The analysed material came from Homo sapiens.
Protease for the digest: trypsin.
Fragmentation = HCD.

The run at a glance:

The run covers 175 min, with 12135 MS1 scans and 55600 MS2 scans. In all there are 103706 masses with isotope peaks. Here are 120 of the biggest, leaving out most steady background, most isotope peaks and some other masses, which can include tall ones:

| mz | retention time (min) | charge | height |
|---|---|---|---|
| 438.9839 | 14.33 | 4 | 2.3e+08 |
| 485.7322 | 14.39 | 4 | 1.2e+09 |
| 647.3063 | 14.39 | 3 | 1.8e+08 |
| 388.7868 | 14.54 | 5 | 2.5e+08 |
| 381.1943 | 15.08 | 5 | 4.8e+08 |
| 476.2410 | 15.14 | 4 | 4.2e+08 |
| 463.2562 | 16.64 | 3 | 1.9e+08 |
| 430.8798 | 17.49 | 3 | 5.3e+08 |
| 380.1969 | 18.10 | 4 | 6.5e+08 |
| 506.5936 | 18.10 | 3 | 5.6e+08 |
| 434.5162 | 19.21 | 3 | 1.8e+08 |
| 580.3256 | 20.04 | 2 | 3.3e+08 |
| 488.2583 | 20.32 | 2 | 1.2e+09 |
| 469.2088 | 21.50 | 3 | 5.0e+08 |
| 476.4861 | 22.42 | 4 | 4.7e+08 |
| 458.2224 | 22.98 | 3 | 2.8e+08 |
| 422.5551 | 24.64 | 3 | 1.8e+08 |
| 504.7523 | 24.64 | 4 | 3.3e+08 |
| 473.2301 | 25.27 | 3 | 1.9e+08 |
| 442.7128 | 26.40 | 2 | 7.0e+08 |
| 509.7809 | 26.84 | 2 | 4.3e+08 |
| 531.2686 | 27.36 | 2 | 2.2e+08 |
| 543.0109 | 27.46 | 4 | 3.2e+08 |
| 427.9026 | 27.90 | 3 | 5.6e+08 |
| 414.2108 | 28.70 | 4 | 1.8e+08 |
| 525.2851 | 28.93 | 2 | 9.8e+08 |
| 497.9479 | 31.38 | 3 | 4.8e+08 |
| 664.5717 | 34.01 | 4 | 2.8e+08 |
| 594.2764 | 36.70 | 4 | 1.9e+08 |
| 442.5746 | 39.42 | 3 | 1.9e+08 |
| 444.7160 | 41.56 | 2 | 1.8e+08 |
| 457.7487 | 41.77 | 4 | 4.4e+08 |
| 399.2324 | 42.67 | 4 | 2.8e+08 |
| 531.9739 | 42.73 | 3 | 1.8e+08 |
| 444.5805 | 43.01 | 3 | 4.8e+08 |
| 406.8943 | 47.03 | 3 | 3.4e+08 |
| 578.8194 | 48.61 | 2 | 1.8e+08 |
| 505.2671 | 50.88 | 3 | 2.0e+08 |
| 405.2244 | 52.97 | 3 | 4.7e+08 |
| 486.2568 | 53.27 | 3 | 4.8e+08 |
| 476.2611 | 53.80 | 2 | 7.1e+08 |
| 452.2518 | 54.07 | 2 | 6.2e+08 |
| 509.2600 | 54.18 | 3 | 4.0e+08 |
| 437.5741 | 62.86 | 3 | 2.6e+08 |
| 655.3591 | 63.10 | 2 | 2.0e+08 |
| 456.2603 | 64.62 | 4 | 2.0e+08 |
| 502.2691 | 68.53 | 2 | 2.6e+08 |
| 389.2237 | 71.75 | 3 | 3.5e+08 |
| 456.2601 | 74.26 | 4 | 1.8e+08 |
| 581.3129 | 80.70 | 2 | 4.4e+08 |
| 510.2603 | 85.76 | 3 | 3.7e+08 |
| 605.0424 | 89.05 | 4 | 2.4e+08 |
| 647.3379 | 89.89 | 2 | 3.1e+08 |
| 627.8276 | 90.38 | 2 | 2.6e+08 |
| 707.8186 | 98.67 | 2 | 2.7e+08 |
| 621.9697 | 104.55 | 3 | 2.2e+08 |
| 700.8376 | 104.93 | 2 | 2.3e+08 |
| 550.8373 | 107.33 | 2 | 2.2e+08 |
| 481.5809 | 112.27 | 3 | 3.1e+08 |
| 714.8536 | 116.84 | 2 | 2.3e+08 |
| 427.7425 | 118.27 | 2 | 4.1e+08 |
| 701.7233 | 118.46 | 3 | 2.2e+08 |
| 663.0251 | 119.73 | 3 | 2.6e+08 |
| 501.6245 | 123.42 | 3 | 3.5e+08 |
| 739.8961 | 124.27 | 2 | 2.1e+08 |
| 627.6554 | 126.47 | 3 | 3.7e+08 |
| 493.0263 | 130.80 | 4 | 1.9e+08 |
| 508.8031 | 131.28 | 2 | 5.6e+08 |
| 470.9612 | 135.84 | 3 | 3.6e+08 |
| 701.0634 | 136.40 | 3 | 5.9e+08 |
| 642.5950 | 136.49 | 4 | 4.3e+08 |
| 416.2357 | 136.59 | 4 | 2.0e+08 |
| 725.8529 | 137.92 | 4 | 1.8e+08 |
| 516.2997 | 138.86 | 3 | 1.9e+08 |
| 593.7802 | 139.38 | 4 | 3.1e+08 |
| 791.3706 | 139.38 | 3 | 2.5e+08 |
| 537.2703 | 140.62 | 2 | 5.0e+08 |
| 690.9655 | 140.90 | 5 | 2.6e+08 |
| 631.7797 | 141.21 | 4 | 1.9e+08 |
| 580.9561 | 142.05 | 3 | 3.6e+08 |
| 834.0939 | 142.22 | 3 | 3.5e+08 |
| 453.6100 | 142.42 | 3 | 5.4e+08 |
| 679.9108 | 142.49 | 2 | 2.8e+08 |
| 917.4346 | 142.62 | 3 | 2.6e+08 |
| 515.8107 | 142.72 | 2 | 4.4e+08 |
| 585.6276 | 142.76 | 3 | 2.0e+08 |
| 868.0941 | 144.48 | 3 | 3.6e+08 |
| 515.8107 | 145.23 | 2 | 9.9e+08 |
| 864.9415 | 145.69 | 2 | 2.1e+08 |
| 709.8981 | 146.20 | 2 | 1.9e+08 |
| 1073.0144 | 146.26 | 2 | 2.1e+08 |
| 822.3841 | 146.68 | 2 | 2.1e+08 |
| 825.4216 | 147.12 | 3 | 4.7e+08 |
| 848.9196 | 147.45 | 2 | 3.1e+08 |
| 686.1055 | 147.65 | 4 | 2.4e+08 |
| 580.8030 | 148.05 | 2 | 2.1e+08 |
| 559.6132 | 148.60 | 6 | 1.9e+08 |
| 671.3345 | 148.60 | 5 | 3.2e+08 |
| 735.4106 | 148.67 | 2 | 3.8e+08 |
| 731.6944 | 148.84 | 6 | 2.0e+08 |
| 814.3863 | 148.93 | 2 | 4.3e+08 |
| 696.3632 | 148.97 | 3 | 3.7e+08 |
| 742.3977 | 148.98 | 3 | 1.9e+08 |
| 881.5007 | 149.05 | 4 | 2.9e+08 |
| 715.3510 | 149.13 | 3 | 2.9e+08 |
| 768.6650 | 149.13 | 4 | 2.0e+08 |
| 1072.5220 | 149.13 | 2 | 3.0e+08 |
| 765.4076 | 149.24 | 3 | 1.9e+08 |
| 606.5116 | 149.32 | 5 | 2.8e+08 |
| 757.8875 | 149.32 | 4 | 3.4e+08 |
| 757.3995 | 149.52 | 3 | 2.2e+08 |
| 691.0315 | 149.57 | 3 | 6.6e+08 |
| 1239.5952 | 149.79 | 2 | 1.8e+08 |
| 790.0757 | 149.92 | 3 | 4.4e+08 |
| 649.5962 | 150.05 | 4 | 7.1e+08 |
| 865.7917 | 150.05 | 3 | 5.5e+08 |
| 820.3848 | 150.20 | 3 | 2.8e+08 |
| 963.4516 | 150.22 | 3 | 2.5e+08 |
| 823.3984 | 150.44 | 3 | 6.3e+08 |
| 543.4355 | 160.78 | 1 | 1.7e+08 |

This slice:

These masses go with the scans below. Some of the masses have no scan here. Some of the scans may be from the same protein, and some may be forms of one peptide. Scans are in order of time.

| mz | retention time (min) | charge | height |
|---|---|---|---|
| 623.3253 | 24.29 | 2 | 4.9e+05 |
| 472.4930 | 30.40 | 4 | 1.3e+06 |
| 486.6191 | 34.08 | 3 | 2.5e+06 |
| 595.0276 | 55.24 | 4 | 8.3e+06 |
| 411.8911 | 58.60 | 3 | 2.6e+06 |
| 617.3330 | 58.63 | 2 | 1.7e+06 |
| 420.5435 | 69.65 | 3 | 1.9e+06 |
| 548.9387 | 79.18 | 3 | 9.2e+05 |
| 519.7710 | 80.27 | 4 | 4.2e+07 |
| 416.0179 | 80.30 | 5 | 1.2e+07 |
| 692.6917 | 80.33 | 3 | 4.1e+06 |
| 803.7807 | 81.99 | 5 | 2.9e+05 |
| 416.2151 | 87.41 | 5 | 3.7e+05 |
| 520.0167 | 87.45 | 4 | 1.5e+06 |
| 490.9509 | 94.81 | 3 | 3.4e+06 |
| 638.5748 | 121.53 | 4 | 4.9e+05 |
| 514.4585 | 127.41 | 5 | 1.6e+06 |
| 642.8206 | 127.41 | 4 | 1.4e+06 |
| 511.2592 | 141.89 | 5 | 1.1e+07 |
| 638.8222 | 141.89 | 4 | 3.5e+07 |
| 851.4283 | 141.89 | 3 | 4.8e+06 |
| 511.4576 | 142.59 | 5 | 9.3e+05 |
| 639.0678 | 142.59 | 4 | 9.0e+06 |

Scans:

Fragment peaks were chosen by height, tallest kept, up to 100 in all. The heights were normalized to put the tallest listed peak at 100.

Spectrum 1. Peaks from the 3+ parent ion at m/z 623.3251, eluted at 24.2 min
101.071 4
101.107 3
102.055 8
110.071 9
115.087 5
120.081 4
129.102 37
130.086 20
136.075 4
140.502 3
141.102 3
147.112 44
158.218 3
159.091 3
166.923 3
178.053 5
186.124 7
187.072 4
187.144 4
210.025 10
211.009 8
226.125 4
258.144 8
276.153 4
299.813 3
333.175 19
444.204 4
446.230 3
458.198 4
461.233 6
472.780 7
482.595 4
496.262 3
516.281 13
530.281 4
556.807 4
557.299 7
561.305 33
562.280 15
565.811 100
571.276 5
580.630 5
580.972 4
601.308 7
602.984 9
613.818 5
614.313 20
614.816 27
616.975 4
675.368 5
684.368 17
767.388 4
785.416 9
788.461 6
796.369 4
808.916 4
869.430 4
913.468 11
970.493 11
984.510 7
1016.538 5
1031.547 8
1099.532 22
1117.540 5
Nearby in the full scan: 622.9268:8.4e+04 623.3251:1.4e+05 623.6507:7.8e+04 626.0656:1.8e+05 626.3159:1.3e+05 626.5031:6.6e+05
Annotated peaks: none made
Potential peptides: not identified

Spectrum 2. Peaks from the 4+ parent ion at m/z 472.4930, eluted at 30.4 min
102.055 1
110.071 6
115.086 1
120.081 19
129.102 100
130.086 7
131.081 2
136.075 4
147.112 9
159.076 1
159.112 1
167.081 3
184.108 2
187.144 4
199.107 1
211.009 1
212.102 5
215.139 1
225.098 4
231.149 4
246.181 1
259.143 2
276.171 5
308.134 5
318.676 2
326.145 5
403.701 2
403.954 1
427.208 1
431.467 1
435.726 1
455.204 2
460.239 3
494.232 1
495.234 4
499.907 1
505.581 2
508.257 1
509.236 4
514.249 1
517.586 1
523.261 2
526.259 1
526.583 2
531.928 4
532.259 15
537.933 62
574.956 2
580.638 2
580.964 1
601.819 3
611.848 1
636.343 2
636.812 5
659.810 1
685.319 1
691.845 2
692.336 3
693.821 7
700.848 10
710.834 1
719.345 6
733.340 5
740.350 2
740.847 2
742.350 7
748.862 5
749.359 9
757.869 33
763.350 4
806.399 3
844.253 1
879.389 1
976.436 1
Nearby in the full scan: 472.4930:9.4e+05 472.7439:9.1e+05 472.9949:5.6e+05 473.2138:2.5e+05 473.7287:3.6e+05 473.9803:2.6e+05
Annotated peaks: y1 147.112, y5 636.343, y5++ 318.676, y10++ 636.812, y11++ 700.848, y12++ 757.869, y12+++ 505.581, y13++ 806.399, y13+++ 537.933, y13++++ 403.701, y14++++ 435.726, b2 276.171, b13+++ 531.928, y1-H2O 129.102, y1-NH3 130.086, y11-H2O++ 691.845, y11-NH3++ 692.336, y12-H2O++ 748.862, y12-NH3++ 749.359, b2-NH3 259.143, internal-PN-CO 184.108, internal-PN 212.102, immonium E 102.055, immonium F 120.081, immonium Y 136.075, y13++++ M+1 403.954
Potential peptides:
1) FKPNQTRTYDREGFK, probability 0.99
Protein: Diphosphoinositol polyphosphate phosphohydrolase 2 (NUDT4, Q9NZJ9) (or a close relative)

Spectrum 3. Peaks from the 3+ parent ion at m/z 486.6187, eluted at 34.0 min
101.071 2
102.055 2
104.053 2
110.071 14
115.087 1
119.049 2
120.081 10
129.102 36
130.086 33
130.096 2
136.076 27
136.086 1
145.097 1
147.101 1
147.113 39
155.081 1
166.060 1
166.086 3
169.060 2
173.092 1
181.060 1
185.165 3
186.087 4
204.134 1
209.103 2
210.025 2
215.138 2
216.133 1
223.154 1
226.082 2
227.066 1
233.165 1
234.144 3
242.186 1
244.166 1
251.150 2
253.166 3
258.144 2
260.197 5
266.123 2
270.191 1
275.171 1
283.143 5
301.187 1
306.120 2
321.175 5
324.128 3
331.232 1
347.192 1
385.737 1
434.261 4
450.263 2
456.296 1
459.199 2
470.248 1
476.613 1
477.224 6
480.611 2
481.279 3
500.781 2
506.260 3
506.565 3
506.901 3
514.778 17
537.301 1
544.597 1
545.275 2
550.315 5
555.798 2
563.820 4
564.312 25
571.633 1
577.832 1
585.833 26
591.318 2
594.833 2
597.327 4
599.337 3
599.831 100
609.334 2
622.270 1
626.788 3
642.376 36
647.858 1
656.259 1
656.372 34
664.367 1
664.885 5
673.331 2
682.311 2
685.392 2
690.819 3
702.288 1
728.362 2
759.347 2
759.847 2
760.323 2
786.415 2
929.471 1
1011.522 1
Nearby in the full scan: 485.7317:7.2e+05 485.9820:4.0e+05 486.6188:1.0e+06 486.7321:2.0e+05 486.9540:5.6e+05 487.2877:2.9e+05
Annotated peaks: y1 147.113, y2 260.197, y3 331.232, y11++ 594.833, b2 270.191, b4 456.296, b7++ 385.737, b9++ 514.778, b10++ 564.312, b11++ 599.831, b12++ 656.372, y1-H2O 129.102, y1-NH3 130.086, y2-H2O 242.186, y11-H2O++ 585.833, y12-NH3++ 664.367, b2-NH3 253.166, b9-NH3 1011.522, b9-NH3++ 506.260, b10-NH3++ 555.798, b11-NH3++ 591.318, b12-NH3++ 647.858, parent-H2O+++ 480.611, internal-SVA 258.144, immonium E 102.055
Potential peptides:
1) IRSVASREEVAIK, probability 0.99
Protein: Histidine--tRNA ligase, mitochondrial (HARS2, P49590)

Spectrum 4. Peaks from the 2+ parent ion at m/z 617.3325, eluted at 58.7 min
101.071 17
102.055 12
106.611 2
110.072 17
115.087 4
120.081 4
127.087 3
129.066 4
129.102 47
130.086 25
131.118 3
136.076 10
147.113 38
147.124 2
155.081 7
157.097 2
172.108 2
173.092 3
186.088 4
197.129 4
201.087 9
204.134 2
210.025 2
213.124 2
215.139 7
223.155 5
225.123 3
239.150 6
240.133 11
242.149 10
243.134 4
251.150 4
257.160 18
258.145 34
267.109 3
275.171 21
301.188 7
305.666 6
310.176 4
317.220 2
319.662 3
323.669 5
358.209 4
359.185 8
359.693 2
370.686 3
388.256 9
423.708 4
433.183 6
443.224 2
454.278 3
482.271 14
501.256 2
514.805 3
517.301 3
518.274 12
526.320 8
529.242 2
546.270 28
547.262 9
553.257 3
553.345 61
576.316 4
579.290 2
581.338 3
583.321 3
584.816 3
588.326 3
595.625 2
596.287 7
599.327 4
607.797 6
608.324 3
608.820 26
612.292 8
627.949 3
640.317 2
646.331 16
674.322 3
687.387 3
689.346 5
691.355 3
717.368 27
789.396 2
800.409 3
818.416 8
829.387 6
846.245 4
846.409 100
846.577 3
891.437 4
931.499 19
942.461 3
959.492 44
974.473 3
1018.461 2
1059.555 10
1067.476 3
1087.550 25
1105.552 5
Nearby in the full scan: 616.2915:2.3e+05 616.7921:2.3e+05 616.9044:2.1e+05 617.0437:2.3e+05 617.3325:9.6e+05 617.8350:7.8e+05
Annotated peaks: y1 147.113, y2 275.171, y3 388.256, y4 517.301, b4 547.262, b5 646.331, b5++ 323.669, b6 717.368, b6++ 359.185, b7 846.409, b7++ 423.708, b8 959.492, b9 1087.550, y1-H2O 129.102, y1-NH3 130.086, y2-H2O 257.160, y2-NH3 258.145, y9-H2O 1059.555, b7-NH3 829.387, b8-NH3 942.461, a7 818.416, a8 931.499, parent-H2O++ 608.324, parent-NH3++ 608.820, internal-AE-CO 173.092, internal-AE 201.087, internal-EI-CO 215.139, internal-EI-H2O 225.123, internal-IQ 242.149, internal-EI 243.134, immonium Q 101.071, immonium E 102.055, immonium F 120.081
Potential peptides:
1) RENFVAEIQK, probability 0.99
Protein: Histidine--tRNA ligase, mitochondrial (HARS2, P49590)
Probably mixed in: RSAWHTM[Oxidation]MVSQGRDGYPGAGPGK [z=4] - y2 204.134, y3 301.188, y4 358.209, b4 501.256, y7 583.321

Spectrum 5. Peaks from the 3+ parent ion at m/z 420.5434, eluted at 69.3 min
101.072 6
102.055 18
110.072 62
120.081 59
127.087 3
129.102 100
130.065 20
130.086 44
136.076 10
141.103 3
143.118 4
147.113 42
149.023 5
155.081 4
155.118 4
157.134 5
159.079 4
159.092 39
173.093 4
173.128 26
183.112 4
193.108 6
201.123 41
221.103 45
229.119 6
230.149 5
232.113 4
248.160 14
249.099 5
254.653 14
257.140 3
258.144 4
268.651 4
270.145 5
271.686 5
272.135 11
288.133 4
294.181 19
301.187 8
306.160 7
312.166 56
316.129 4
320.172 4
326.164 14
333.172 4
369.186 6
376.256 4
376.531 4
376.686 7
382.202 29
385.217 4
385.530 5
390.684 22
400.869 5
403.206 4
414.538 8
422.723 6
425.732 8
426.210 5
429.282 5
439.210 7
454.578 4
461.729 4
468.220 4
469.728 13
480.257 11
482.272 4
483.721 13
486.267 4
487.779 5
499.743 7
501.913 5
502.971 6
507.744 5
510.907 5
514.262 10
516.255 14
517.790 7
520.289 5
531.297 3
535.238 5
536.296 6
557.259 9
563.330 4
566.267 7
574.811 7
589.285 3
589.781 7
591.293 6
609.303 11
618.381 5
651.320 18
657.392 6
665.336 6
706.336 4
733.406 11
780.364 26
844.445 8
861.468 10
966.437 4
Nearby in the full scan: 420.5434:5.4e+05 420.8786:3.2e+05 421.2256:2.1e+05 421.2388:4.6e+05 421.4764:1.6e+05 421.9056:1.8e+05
Annotated peaks: y1 147.113, y2 294.181, y3 480.257, y4 609.303, y7++ 516.255, y8+++ 382.202, b2 229.119, b3 385.217, b4 514.262, b5 651.320, b5++ 326.164, b6 780.364, b6++ 390.684, b7 966.437, b7++ 483.721, b8++ 557.259, y1-H2O 129.102, y1-NH3 130.086, y4-H2O 591.293, y7-NH3++ 507.744, a2 201.123, a4 486.267, parent-H2O+++ 414.538, internal-EW-CO 288.133, internal-EW 316.129, internal-IREH 536.296, immonium E 102.055, immonium H 110.072, immonium F 120.081, immonium W 159.092
Potential peptides:
1) DIREHEWFK, probability 0.99
Protein: 5'-AMP-activated protein kinase catalytic subunit alpha-1 (PRKAA1, Q13131) (or a close relative)

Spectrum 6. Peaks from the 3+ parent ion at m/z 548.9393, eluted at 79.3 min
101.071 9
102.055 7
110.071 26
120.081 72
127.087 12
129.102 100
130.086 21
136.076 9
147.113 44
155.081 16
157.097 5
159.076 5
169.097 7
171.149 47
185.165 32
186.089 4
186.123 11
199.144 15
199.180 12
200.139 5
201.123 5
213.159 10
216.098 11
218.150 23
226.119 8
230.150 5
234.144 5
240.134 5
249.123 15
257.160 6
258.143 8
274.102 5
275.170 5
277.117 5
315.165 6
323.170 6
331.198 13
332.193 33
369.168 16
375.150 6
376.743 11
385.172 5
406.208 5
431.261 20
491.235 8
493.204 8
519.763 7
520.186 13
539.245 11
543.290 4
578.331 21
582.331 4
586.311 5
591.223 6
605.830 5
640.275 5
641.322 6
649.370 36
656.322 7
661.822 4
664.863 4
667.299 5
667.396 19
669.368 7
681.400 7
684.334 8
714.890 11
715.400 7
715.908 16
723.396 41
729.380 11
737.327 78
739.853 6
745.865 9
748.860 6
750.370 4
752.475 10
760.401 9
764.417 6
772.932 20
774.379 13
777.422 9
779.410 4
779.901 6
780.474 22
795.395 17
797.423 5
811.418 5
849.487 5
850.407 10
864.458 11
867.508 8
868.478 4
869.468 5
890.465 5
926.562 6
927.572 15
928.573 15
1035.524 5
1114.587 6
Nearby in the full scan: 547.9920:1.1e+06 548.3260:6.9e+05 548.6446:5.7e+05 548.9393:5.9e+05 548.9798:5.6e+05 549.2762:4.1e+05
Annotated peaks: y1 147.113, y2 218.150, y4 493.204, y5 640.275, y6 737.327, y6++ 369.168, y7 850.407, y9 1035.524, y12++ 661.822, y14++ 745.865, y15++ 774.379, b2 155.081, b4 323.170, b6 539.245, b8 667.299, b9 795.395, y1-H2O 129.102, y1-NH3 130.086, y2-H2O 200.139, y2-NH3 201.123, y3-H2O 315.165, b5-H2O 406.208, b10-H2O 890.465, a2 127.087, internal-GPA 226.119, internal-AGK 257.160, internal-PATD 385.172, internal-PFC[Carbamidomethyl]D 520.186, internal-PFC[Carbamidomethyl]DA 591.223, immonium F 120.081
Potential peptides:
1) PGPATDAGKIPFC[Carbamidomethyl]DAK, probability 0.99
Protein: Stearoyl-CoA desaturase 5 (SCD5, Q86SK9)
Probably mixed in: VVTRGPGLSQAFVGQK [z=3] - b2 199.144, y2 275.170, y3 332.193, y4 431.261, y5 578.331, y6 649.370, y7 777.422, b8 780.474, y8 864.458, b9 867.508

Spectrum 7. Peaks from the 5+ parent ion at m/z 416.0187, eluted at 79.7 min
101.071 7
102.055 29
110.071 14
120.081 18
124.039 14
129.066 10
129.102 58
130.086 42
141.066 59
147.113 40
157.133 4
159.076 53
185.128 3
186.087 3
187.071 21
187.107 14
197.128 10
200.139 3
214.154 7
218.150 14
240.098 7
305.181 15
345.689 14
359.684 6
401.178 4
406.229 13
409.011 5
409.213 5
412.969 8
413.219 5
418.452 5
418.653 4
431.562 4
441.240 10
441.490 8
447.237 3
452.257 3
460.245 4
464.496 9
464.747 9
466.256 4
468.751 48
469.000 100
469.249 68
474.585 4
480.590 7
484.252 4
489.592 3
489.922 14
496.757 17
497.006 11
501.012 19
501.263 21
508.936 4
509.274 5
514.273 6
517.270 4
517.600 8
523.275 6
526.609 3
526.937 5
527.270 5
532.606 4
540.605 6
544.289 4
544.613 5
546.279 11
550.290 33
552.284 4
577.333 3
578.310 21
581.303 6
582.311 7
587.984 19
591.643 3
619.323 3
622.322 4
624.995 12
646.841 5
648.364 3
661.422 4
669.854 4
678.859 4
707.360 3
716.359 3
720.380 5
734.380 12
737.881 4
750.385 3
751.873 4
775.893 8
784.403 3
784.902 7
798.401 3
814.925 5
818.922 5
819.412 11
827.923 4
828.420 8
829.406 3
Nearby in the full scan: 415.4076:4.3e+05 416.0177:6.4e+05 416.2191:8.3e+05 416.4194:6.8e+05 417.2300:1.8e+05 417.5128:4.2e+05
Annotated peaks: y1 147.113, y2 218.150, y3 305.181, y4 406.229, y7 829.406, y10++ 578.310, y11++ 646.841, y11+++ 431.562, y13+++ 526.609, y14+++ 550.290, y15+++ 587.984, b2 187.071, b10++ 546.279, y1-H2O 129.102, y1-NH3 130.086, y2-H2O 200.139, y8-H2O++ 484.252, a2 159.076, immonium Q 101.071, immonium E 102.055, immonium H 110.071, immonium F 120.081
Potential peptides:
1) GEQIAREHGIRFFETSAK, probability 0.99
Protein: Ras-related protein Rab-10 (RAB10, P61026)

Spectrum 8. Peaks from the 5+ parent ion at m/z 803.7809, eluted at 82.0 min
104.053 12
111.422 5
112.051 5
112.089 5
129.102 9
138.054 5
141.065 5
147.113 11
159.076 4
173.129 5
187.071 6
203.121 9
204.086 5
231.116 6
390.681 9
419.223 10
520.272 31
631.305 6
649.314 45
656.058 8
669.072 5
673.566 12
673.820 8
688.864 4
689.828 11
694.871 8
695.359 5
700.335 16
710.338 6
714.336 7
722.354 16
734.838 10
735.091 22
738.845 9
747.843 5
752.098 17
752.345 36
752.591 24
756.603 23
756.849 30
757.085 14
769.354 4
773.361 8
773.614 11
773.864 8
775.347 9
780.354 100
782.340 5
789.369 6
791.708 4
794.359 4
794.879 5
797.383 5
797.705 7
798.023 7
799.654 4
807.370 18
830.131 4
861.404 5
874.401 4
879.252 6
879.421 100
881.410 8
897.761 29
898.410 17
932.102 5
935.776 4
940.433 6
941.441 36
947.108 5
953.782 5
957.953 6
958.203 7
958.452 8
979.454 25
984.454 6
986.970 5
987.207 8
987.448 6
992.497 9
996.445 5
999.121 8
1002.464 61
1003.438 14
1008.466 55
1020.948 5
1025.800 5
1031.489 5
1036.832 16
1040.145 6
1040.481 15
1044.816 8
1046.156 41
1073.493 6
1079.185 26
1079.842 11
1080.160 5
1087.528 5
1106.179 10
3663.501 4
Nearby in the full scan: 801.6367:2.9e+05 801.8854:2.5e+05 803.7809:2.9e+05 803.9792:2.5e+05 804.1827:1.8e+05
Annotated peaks: y1 147.113, y4 419.223, y5 520.272, y6 649.314, y7 780.354, y7++ 390.681, y8 879.421, y9 992.497, y16++ 861.404, y30+++ 1073.493, b2 187.071, b7 700.335, b8 797.383, b10 941.441, b14++ 738.845, b15++ 807.370, b20++ 1020.948, b26+++ 897.761, b28+++ 979.454, b29+++ 1008.466, b30+++ 1046.156, b31+++ 1079.185, y1-H2O 129.102, y6-H2O 631.305, y13-NH3++ 689.828, a2 159.076, internal-VM-CO 203.121, internal-VM 231.116, immonium M 104.053
Potential peptides:
1) ADANRTAPSGSEYRHPGASDRPQPTAMNSIVMETGNTK, probability 0.90
Protein: Pleiotropic regulator 1 (PLRG1, O43660)

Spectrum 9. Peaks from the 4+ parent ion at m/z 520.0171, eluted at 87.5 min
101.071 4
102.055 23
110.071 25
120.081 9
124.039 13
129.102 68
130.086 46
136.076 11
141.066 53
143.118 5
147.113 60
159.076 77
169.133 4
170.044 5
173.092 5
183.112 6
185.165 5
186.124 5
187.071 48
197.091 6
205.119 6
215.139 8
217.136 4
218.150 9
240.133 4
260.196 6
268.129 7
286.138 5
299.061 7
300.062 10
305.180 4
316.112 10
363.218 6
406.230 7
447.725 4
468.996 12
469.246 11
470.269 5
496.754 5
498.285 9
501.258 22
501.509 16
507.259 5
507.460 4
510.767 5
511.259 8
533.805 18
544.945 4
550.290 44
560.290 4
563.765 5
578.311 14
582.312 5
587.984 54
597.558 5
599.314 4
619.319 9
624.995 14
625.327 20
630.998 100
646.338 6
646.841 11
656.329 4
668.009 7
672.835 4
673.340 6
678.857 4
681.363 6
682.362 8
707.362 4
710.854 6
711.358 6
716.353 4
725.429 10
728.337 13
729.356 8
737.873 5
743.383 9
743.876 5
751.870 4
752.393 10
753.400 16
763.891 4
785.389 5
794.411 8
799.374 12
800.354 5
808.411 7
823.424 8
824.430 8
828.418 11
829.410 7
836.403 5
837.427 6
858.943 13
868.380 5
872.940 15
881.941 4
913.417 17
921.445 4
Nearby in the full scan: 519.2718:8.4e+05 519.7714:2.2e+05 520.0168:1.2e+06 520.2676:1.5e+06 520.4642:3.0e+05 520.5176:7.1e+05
Relative to scan 7, the neutral mass is about 0.98 Da heavier. Shared peaks include that scan's y2, y3, y4, y7, y10++, y11++, y14+++ and y15+++.
Annotated peaks: y1 147.113, y2 218.150, y3 305.180, y4 406.230, y7 829.410, y10++ 578.311, y11++ 646.841, y12++ 711.358, y14+++ 550.290, y15+++ 587.984, y16+++ 630.998, b2 187.071, b3 316.112, b6 656.329, y1-H2O 129.102, y1-NH3 130.086, b16-H2O++ 921.445, a2 159.076, internal-Q[Deamidated]IAR 470.269, immonium E 102.055, immonium H 110.071, immonium F 120.081
Potential peptides:
1) GEQ[Deamidated]IAREHGIRFFETSAK, probability 0.95
Protein: Ras-related protein Rab-10 (RAB10, P61026)

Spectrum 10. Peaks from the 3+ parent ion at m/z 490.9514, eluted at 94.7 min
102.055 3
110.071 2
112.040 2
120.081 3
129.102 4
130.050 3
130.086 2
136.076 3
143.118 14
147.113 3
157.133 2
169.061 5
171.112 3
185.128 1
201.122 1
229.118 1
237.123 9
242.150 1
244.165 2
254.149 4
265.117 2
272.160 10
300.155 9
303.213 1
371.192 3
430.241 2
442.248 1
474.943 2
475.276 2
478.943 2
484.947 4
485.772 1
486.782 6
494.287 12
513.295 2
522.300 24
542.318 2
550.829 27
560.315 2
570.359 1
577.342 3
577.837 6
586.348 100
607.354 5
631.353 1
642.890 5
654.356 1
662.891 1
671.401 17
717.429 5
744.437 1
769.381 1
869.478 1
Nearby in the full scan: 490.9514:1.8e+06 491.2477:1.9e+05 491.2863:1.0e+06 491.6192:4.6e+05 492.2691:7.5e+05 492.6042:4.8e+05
Annotated peaks: y1 147.113, y2 303.213, y4 560.315, y5 631.353, y6 744.437, y8++ 494.287, y9++ 550.829, y10++ 586.348, y11++ 642.890, y12++ 671.401, b1 130.050, b3 300.155, b4 371.192, y1-H2O 129.102, y1-NH3 130.086, y8-NH3++ 485.772, y9-NH3++ 542.318, y10-H2O++ 577.342, y10-NH3++ 577.837, y12-NH3++ 662.891, b2-H2O 169.061, b12-NH3++ 654.356, a1 102.055, a3 272.160, parent-H2O+++ 484.947, internal-GI-CO 143.118, internal-IA-CO 157.133, internal-GI 171.112, internal-IA 185.128, internal-LS 201.122, internal-GIA 242.150
Potential peptides:
1) [Acetyl]-SGIALSRLAQERK, probability 0.99
Protein: SUMO-conjugating enzyme UBC9 (UBE2I, P63279)

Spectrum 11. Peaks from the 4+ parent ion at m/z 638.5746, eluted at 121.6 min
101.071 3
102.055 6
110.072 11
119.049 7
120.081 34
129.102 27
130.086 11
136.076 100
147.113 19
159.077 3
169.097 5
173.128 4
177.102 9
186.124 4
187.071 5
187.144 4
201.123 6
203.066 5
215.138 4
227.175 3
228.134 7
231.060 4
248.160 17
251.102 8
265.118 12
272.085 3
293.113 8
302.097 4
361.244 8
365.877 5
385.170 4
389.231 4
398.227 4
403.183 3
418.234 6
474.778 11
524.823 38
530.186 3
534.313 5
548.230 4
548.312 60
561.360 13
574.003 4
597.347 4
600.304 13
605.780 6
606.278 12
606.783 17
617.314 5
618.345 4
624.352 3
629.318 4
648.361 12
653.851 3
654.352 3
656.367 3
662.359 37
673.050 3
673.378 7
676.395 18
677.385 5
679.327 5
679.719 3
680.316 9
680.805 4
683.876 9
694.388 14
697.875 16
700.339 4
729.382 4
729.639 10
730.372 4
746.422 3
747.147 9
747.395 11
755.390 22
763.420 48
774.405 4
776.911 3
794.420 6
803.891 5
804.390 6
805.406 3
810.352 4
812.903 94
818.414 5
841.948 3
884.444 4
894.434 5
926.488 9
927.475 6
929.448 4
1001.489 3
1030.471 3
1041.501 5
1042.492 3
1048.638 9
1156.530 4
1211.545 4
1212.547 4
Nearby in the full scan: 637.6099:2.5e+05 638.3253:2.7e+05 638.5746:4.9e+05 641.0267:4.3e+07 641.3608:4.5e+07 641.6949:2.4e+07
Annotated peaks: y1 147.113, y2 248.160, y3 361.244, y5 561.360, y7 763.420, y8 926.488, y9 1041.501, y10 1156.530, b2 201.123, b7++ 418.234, b8++ 474.778, b9++ 548.312, b9+++ 365.877, b10+++ 398.227, b11++ 662.359, b12++ 697.875, b13++ 755.390, b14++ 812.903, b15++ 894.434, y1-H2O 129.102, y1-NH3 130.086, y11-NH3++ 605.780, b11-NH3++ 653.851, b14-H2O++ 803.891, b14-NH3++ 804.390, b18-NH3++ 1030.471, a2 173.128, internal-AD-CO 159.077, internal-AD 187.071, internal-IT-CO 187.144, internal-SD 203.066, internal-IT 215.138, internal-LI 227.175, internal-DD 231.060, internal-YS 251.102, internal-ADD 302.097, internal-SDSL 403.183, immonium H 110.072, immonium F 120.081, immonium Y 136.076, y11-NH3++ M+1 606.278, y11-NH3++ M+2 606.783, b11-NH3++ M+1 654.352
Potential peptides:
1) TVNRRAHIFPMADDYSDSLITK isolated at M+1, probability 0.99
Protein: 5-aminolevulinate synthase, non-specific, mitochondrial (ALAS1, P13196)

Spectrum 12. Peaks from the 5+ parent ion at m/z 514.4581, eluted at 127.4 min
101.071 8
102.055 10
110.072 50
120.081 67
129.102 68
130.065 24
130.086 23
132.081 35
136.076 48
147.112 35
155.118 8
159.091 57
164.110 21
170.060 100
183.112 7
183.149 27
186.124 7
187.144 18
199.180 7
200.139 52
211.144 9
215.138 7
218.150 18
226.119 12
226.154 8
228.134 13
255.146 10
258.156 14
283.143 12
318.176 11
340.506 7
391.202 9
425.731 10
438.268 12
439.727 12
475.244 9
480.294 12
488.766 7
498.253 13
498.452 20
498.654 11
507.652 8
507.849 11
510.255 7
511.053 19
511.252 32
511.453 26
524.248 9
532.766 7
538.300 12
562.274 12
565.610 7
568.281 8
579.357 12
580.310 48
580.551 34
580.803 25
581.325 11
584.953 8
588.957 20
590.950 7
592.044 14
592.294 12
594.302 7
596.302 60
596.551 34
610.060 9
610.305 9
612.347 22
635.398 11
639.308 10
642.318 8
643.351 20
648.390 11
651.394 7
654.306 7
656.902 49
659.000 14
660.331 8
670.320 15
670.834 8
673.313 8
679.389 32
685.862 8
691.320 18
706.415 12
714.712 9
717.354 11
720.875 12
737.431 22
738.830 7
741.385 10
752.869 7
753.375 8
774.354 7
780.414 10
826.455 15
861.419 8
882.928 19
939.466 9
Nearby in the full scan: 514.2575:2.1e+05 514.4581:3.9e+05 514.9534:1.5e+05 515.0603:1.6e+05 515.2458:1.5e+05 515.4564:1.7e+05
Annotated peaks: y1 147.112, y3 318.176, y8++ 488.766, y9++ 538.300, y11++ 660.331, y12++ 717.354, y13++ 752.869, y15+++ 590.950, b8++ 532.766, b9++ 568.281, y1-H2O 129.102, y1-NH3 130.086, y13-CH4SO++ 720.875, b6-H2O 780.414, b6-NH3++ 391.202, b8-NH3++ 524.248, b12-NH3++ 738.830, parent-NH3^5 511.053, immonium E 102.055, immonium H 110.072, immonium W 159.091, parent-NH3^5 M+1 511.252, parent-NH3^5 M+2 511.453, y13++ M+1 753.375
Potential peptides:
1) WLRNIDEHANEDVERM[Oxidation]LLGNK, probability 0.90
Protein: Ras-related protein Rab-10 (RAB10, P61026)

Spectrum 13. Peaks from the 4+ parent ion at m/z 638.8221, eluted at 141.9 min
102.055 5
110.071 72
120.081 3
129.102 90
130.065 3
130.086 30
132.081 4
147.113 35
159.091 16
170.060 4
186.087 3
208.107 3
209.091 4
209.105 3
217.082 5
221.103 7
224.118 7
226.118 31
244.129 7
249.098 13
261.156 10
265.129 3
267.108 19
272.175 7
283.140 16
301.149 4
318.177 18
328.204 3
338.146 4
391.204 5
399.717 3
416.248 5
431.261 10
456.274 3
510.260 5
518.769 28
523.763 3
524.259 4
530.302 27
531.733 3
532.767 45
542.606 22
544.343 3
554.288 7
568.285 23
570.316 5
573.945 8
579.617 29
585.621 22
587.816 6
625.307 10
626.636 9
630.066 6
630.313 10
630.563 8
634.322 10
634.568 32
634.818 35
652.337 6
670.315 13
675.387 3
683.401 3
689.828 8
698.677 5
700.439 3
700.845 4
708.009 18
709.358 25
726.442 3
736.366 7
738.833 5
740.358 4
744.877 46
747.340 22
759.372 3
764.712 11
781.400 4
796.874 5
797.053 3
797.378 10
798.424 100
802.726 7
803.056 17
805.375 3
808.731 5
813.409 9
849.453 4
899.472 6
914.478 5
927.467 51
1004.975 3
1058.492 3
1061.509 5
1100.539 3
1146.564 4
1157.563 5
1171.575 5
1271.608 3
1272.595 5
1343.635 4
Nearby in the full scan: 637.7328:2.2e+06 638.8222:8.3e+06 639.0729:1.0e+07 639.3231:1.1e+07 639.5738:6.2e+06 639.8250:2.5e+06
Against scan 12, this peptide measures about 15.99 Da lighter. Recurring here: scan 12's b8++, b9++, y1 and y3. Shifted by that mass, divided by the ion's charge: that scan's y9++ to 530.302, y11++ to 652.337, y12++ to 709.358, y13++ to 744.877, y15+++ to 585.621.
Annotated peaks: y1 147.113, y2 261.156, y3 318.177, y4 431.261, y5 544.343, y6 675.387, y7++ 416.248, y9++ 530.302, y10++ 587.816, y11++ 652.337, y12++ 709.358, y13++ 744.877, y14++ 813.409, y14+++ 542.606, y15+++ 585.621, b3 456.274, b4 570.316, b5 683.401, b6 798.424, b6++ 399.717, b7 927.467, b8++ 532.767, b9++ 568.285, b10++ 625.307, b11++ 689.828, b12++ 747.340, b13++ 796.874, b15+++ 626.636, b16++ 1004.975, b16+++ 670.315, b17++ 1061.509, b17+++ 708.009, b19++ 1146.564, b19+++ 764.712, b20+++ 802.726, y1-H2O 129.102, y1-NH3 130.086, y2-NH3 244.129, y3-NH3 301.149, y12-NH3++ 700.845, y13-NH3++ 736.366, b6-NH3 781.400, b6-NH3++ 391.204, b8-H2O++ 523.763, b8-NH3++ 524.259, b12-NH3++ 738.833, a2 272.175, a7 899.472, parent-H2O++++ 634.322, parent-NH3++++ 634.568, internal-AN 186.087, internal-HA 209.105, internal-EH-H2O 249.098, internal-EH 267.108, internal-EHA 338.146, immonium E 102.055, immonium H 110.071, immonium W 159.091, parent-NH3++++ M+1 634.818, b20+++ M+1 803.056
Potential peptides:
1) WLRNIDEHANEDVERMLLGNK, probability 0.99
Protein: Ras-related protein Rab-10 (RAB10, P61026)

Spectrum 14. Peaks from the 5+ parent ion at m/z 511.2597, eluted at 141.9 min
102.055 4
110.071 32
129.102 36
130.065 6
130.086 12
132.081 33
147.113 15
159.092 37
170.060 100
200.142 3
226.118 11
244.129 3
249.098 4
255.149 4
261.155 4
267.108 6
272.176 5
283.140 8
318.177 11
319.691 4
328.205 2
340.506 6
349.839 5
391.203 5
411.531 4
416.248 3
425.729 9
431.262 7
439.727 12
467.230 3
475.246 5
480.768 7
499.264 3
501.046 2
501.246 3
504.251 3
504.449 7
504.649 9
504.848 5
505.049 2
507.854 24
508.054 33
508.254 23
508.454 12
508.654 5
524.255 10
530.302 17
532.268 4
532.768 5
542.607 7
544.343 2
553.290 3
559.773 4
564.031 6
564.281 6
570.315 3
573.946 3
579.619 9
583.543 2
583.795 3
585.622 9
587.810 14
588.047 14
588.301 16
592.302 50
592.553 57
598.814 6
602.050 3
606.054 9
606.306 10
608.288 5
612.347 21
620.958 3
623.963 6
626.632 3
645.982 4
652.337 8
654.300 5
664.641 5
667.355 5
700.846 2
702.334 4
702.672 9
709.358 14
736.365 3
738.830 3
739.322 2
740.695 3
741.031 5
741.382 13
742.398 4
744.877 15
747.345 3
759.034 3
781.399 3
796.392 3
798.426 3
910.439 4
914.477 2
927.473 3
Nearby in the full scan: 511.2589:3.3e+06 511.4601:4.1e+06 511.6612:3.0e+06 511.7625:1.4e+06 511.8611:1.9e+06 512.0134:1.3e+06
The same neutral mass as scan 13, at another charge and at about the same time. Recurring here: that scan's y7++, y9++, y10++, y11++, y12++, y13++, y14+++ and y15+++.
Annotated peaks: y1 147.113, y2 261.155, y3 318.177, y4 431.262, y5 544.343, y7++ 416.248, y8++ 480.768, y9++ 530.302, y10++ 587.810, y11++ 652.337, y12++ 709.358, y13++ 744.877, y14+++ 542.607, y15+++ 585.622, y16+++ 623.963, b4 570.315, b6 798.426, b7 927.473, b8++ 532.768, b12++ 747.345, b15+++ 626.632, y1-H2O 129.102, y1-NH3 130.086, y2-NH3 244.129, y12-NH3++ 700.846, y13-NH3++ 736.365, b4-NH3 553.290, b6-NH3 781.399, b6-NH3++ 391.203, b7-NH3 910.439, b8-NH3++ 524.255, b9-NH3++ 559.773, b12-NH3++ 738.830, a2 272.176, parent-NH3^5 507.854, internal-RNID 499.264, immonium E 102.055, immonium H 110.071, immonium W 159.092, parent-NH3^5 M+1 508.054, parent-NH3^5 M+2 508.254, parent-NH3^5 M+3 508.454
Potential peptides:
1) WLRNIDEHANEDVERMLLGNK, probability 0.99
Protein: Ras-related protein Rab-10 (RAB10, P61026)

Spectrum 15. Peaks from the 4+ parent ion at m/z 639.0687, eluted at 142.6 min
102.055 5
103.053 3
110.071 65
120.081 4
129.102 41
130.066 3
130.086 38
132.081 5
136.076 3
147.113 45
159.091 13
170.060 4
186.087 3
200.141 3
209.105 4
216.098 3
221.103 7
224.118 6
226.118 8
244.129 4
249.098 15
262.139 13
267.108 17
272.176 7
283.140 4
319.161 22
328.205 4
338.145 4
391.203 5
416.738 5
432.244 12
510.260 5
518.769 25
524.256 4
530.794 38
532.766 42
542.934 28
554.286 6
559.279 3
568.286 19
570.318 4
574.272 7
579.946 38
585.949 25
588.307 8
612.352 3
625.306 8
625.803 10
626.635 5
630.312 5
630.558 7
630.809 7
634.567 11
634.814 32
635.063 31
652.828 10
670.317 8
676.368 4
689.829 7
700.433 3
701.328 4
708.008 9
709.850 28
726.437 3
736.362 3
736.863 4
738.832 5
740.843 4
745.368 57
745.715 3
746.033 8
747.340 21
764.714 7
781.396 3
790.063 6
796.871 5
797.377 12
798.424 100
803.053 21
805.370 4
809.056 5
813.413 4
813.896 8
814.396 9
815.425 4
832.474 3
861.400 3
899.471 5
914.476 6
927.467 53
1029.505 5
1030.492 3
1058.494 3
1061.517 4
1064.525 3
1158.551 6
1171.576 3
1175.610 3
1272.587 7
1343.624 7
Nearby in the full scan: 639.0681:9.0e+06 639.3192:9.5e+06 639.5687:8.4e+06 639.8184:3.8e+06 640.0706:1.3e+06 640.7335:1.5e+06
Relative to scan 14, this peptide measures about 0.98 Da heavier. Recurring here: scan 14's b4, b6, b7, b8++, b12++, b15+++ and y1. Moved by the same mass, divided by the ion's charge: scan 14's y2 to 262.139, y3 to 319.161, y4 to 432.244, y7++ to 416.738, y9++ to 530.794.
Annotated peaks: y1 147.113, y2 262.139, y3 319.161, y4 432.244, y6 676.368, y7 832.474, y7++ 416.738, y9++ 530.794, y10 1175.610, y10++ 588.307, y11++ 652.828, y12++ 709.850, y13++ 745.368, y14++ 813.896, y14+++ 542.934, y15+++ 585.949, b4 570.318, b6 798.424, b7 927.467, b8 1064.525, b8++ 532.766, b9++ 568.286, b10++ 625.306, b11++ 689.829, b12++ 747.340, b13++ 796.871, b14++ 861.400, b15+++ 626.635, b16+++ 670.317, b17++ 1061.517, b17+++ 708.008, b19+++ 764.714, b20+++ 803.053, y1-H2O 129.102, y1-NH3 130.086, y2-H2O 244.129, y13-H2O++ 736.362, b6-NH3 781.396, b6-NH3++ 391.203, b8-NH3++ 524.256, b9-H2O++ 559.279, b12-NH3++ 738.832, a2 272.176, a7 899.471, parent-H2O++++ 634.567, parent-NH3++++ 634.814, internal-AN 186.087, internal-HA 209.105, internal-EH-H2O 249.098, internal-EH 267.108, internal-EHA 338.145, immonium E 102.055, immonium H 110.071, immonium W 159.091, b10++ M+1 625.803, parent-NH3++++ M+1 635.063, y13-H2O++ M+1 736.863, y14++ M+1 814.396
Potential peptides:
1) WLRNIDEHANEDVERMLLGN[Deamidated]K, probability 0.99
Protein: Ras-related protein Rab-10 (RAB10, P61026)

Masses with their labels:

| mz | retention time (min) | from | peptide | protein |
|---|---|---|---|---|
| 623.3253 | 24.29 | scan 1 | unknown | - |
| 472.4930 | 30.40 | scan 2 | FKPNQTRTYDREGFK | NUDT4 (or a close relative) |
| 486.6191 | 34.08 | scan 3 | IRSVASREEVAIK | HARS2 |
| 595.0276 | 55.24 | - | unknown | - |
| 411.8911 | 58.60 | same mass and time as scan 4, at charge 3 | RENFVAEIQK | HARS2 |
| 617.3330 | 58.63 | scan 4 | RENFVAEIQK | HARS2 |
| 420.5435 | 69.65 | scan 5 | DIREHEWFK | PRKAA1 (or a close relative) |
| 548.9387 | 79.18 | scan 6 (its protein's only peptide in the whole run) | PGPATDAGKIPFC[Carbamidomethyl]DAK | SCD5 (rests on one peptide) |
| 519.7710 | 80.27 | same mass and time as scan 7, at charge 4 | GEQIAREHGIRFFETSAK | RAB10 |
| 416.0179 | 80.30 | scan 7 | GEQIAREHGIRFFETSAK | RAB10 |
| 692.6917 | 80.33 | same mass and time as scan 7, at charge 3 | GEQIAREHGIRFFETSAK | RAB10 |
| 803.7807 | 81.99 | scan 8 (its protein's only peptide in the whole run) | ADANRTAPSGSEYRHPGASDRPQPTAMNSIVMETGNTK | PLRG1 (rests on one peptide) |
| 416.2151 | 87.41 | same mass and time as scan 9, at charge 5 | GEQ[Deamidated]IAREHGIRFFETSAK | RAB10 |
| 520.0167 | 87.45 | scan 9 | GEQ[Deamidated]IAREHGIRFFETSAK | RAB10 |
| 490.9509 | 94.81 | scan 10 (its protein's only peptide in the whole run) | [Acetyl]-SGIALSRLAQERK | UBE2I (rests on one peptide) |
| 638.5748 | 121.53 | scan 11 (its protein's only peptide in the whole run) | TVNRRAHIFPMADDYSDSLITK isolated at M+1 | ALAS1 (rests on one peptide) |
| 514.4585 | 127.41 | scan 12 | WLRNIDEHANEDVERM[Oxidation]LLGNK | RAB10 |
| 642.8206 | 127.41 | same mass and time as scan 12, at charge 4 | WLRNIDEHANEDVERM[Oxidation]LLGNK | RAB10 |
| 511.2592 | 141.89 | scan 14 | WLRNIDEHANEDVERMLLGNK | RAB10 |
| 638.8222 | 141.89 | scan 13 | WLRNIDEHANEDVERMLLGNK | RAB10 |
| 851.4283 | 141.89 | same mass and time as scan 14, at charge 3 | WLRNIDEHANEDVERMLLGNK | RAB10 |
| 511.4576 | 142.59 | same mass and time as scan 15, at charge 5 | WLRNIDEHANEDVERMLLGN[Deamidated]K | RAB10 |
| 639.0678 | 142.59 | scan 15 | WLRNIDEHANEDVERMLLGN[Deamidated]K | RAB10 |

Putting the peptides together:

- Scans 3 and 4: 2 peptides of Histidine--tRNA ligase, mitochondrial (HARS2, P49590). These scans cover residues 479-501 of its 506 residues.
- Scans 7, 9, 12, 13, 14 and 15: 2 peptides of Ras-related protein Rab-10 (RAB10, P61026). These scans cover residues 103-123 and 137-154 of its 200 residues.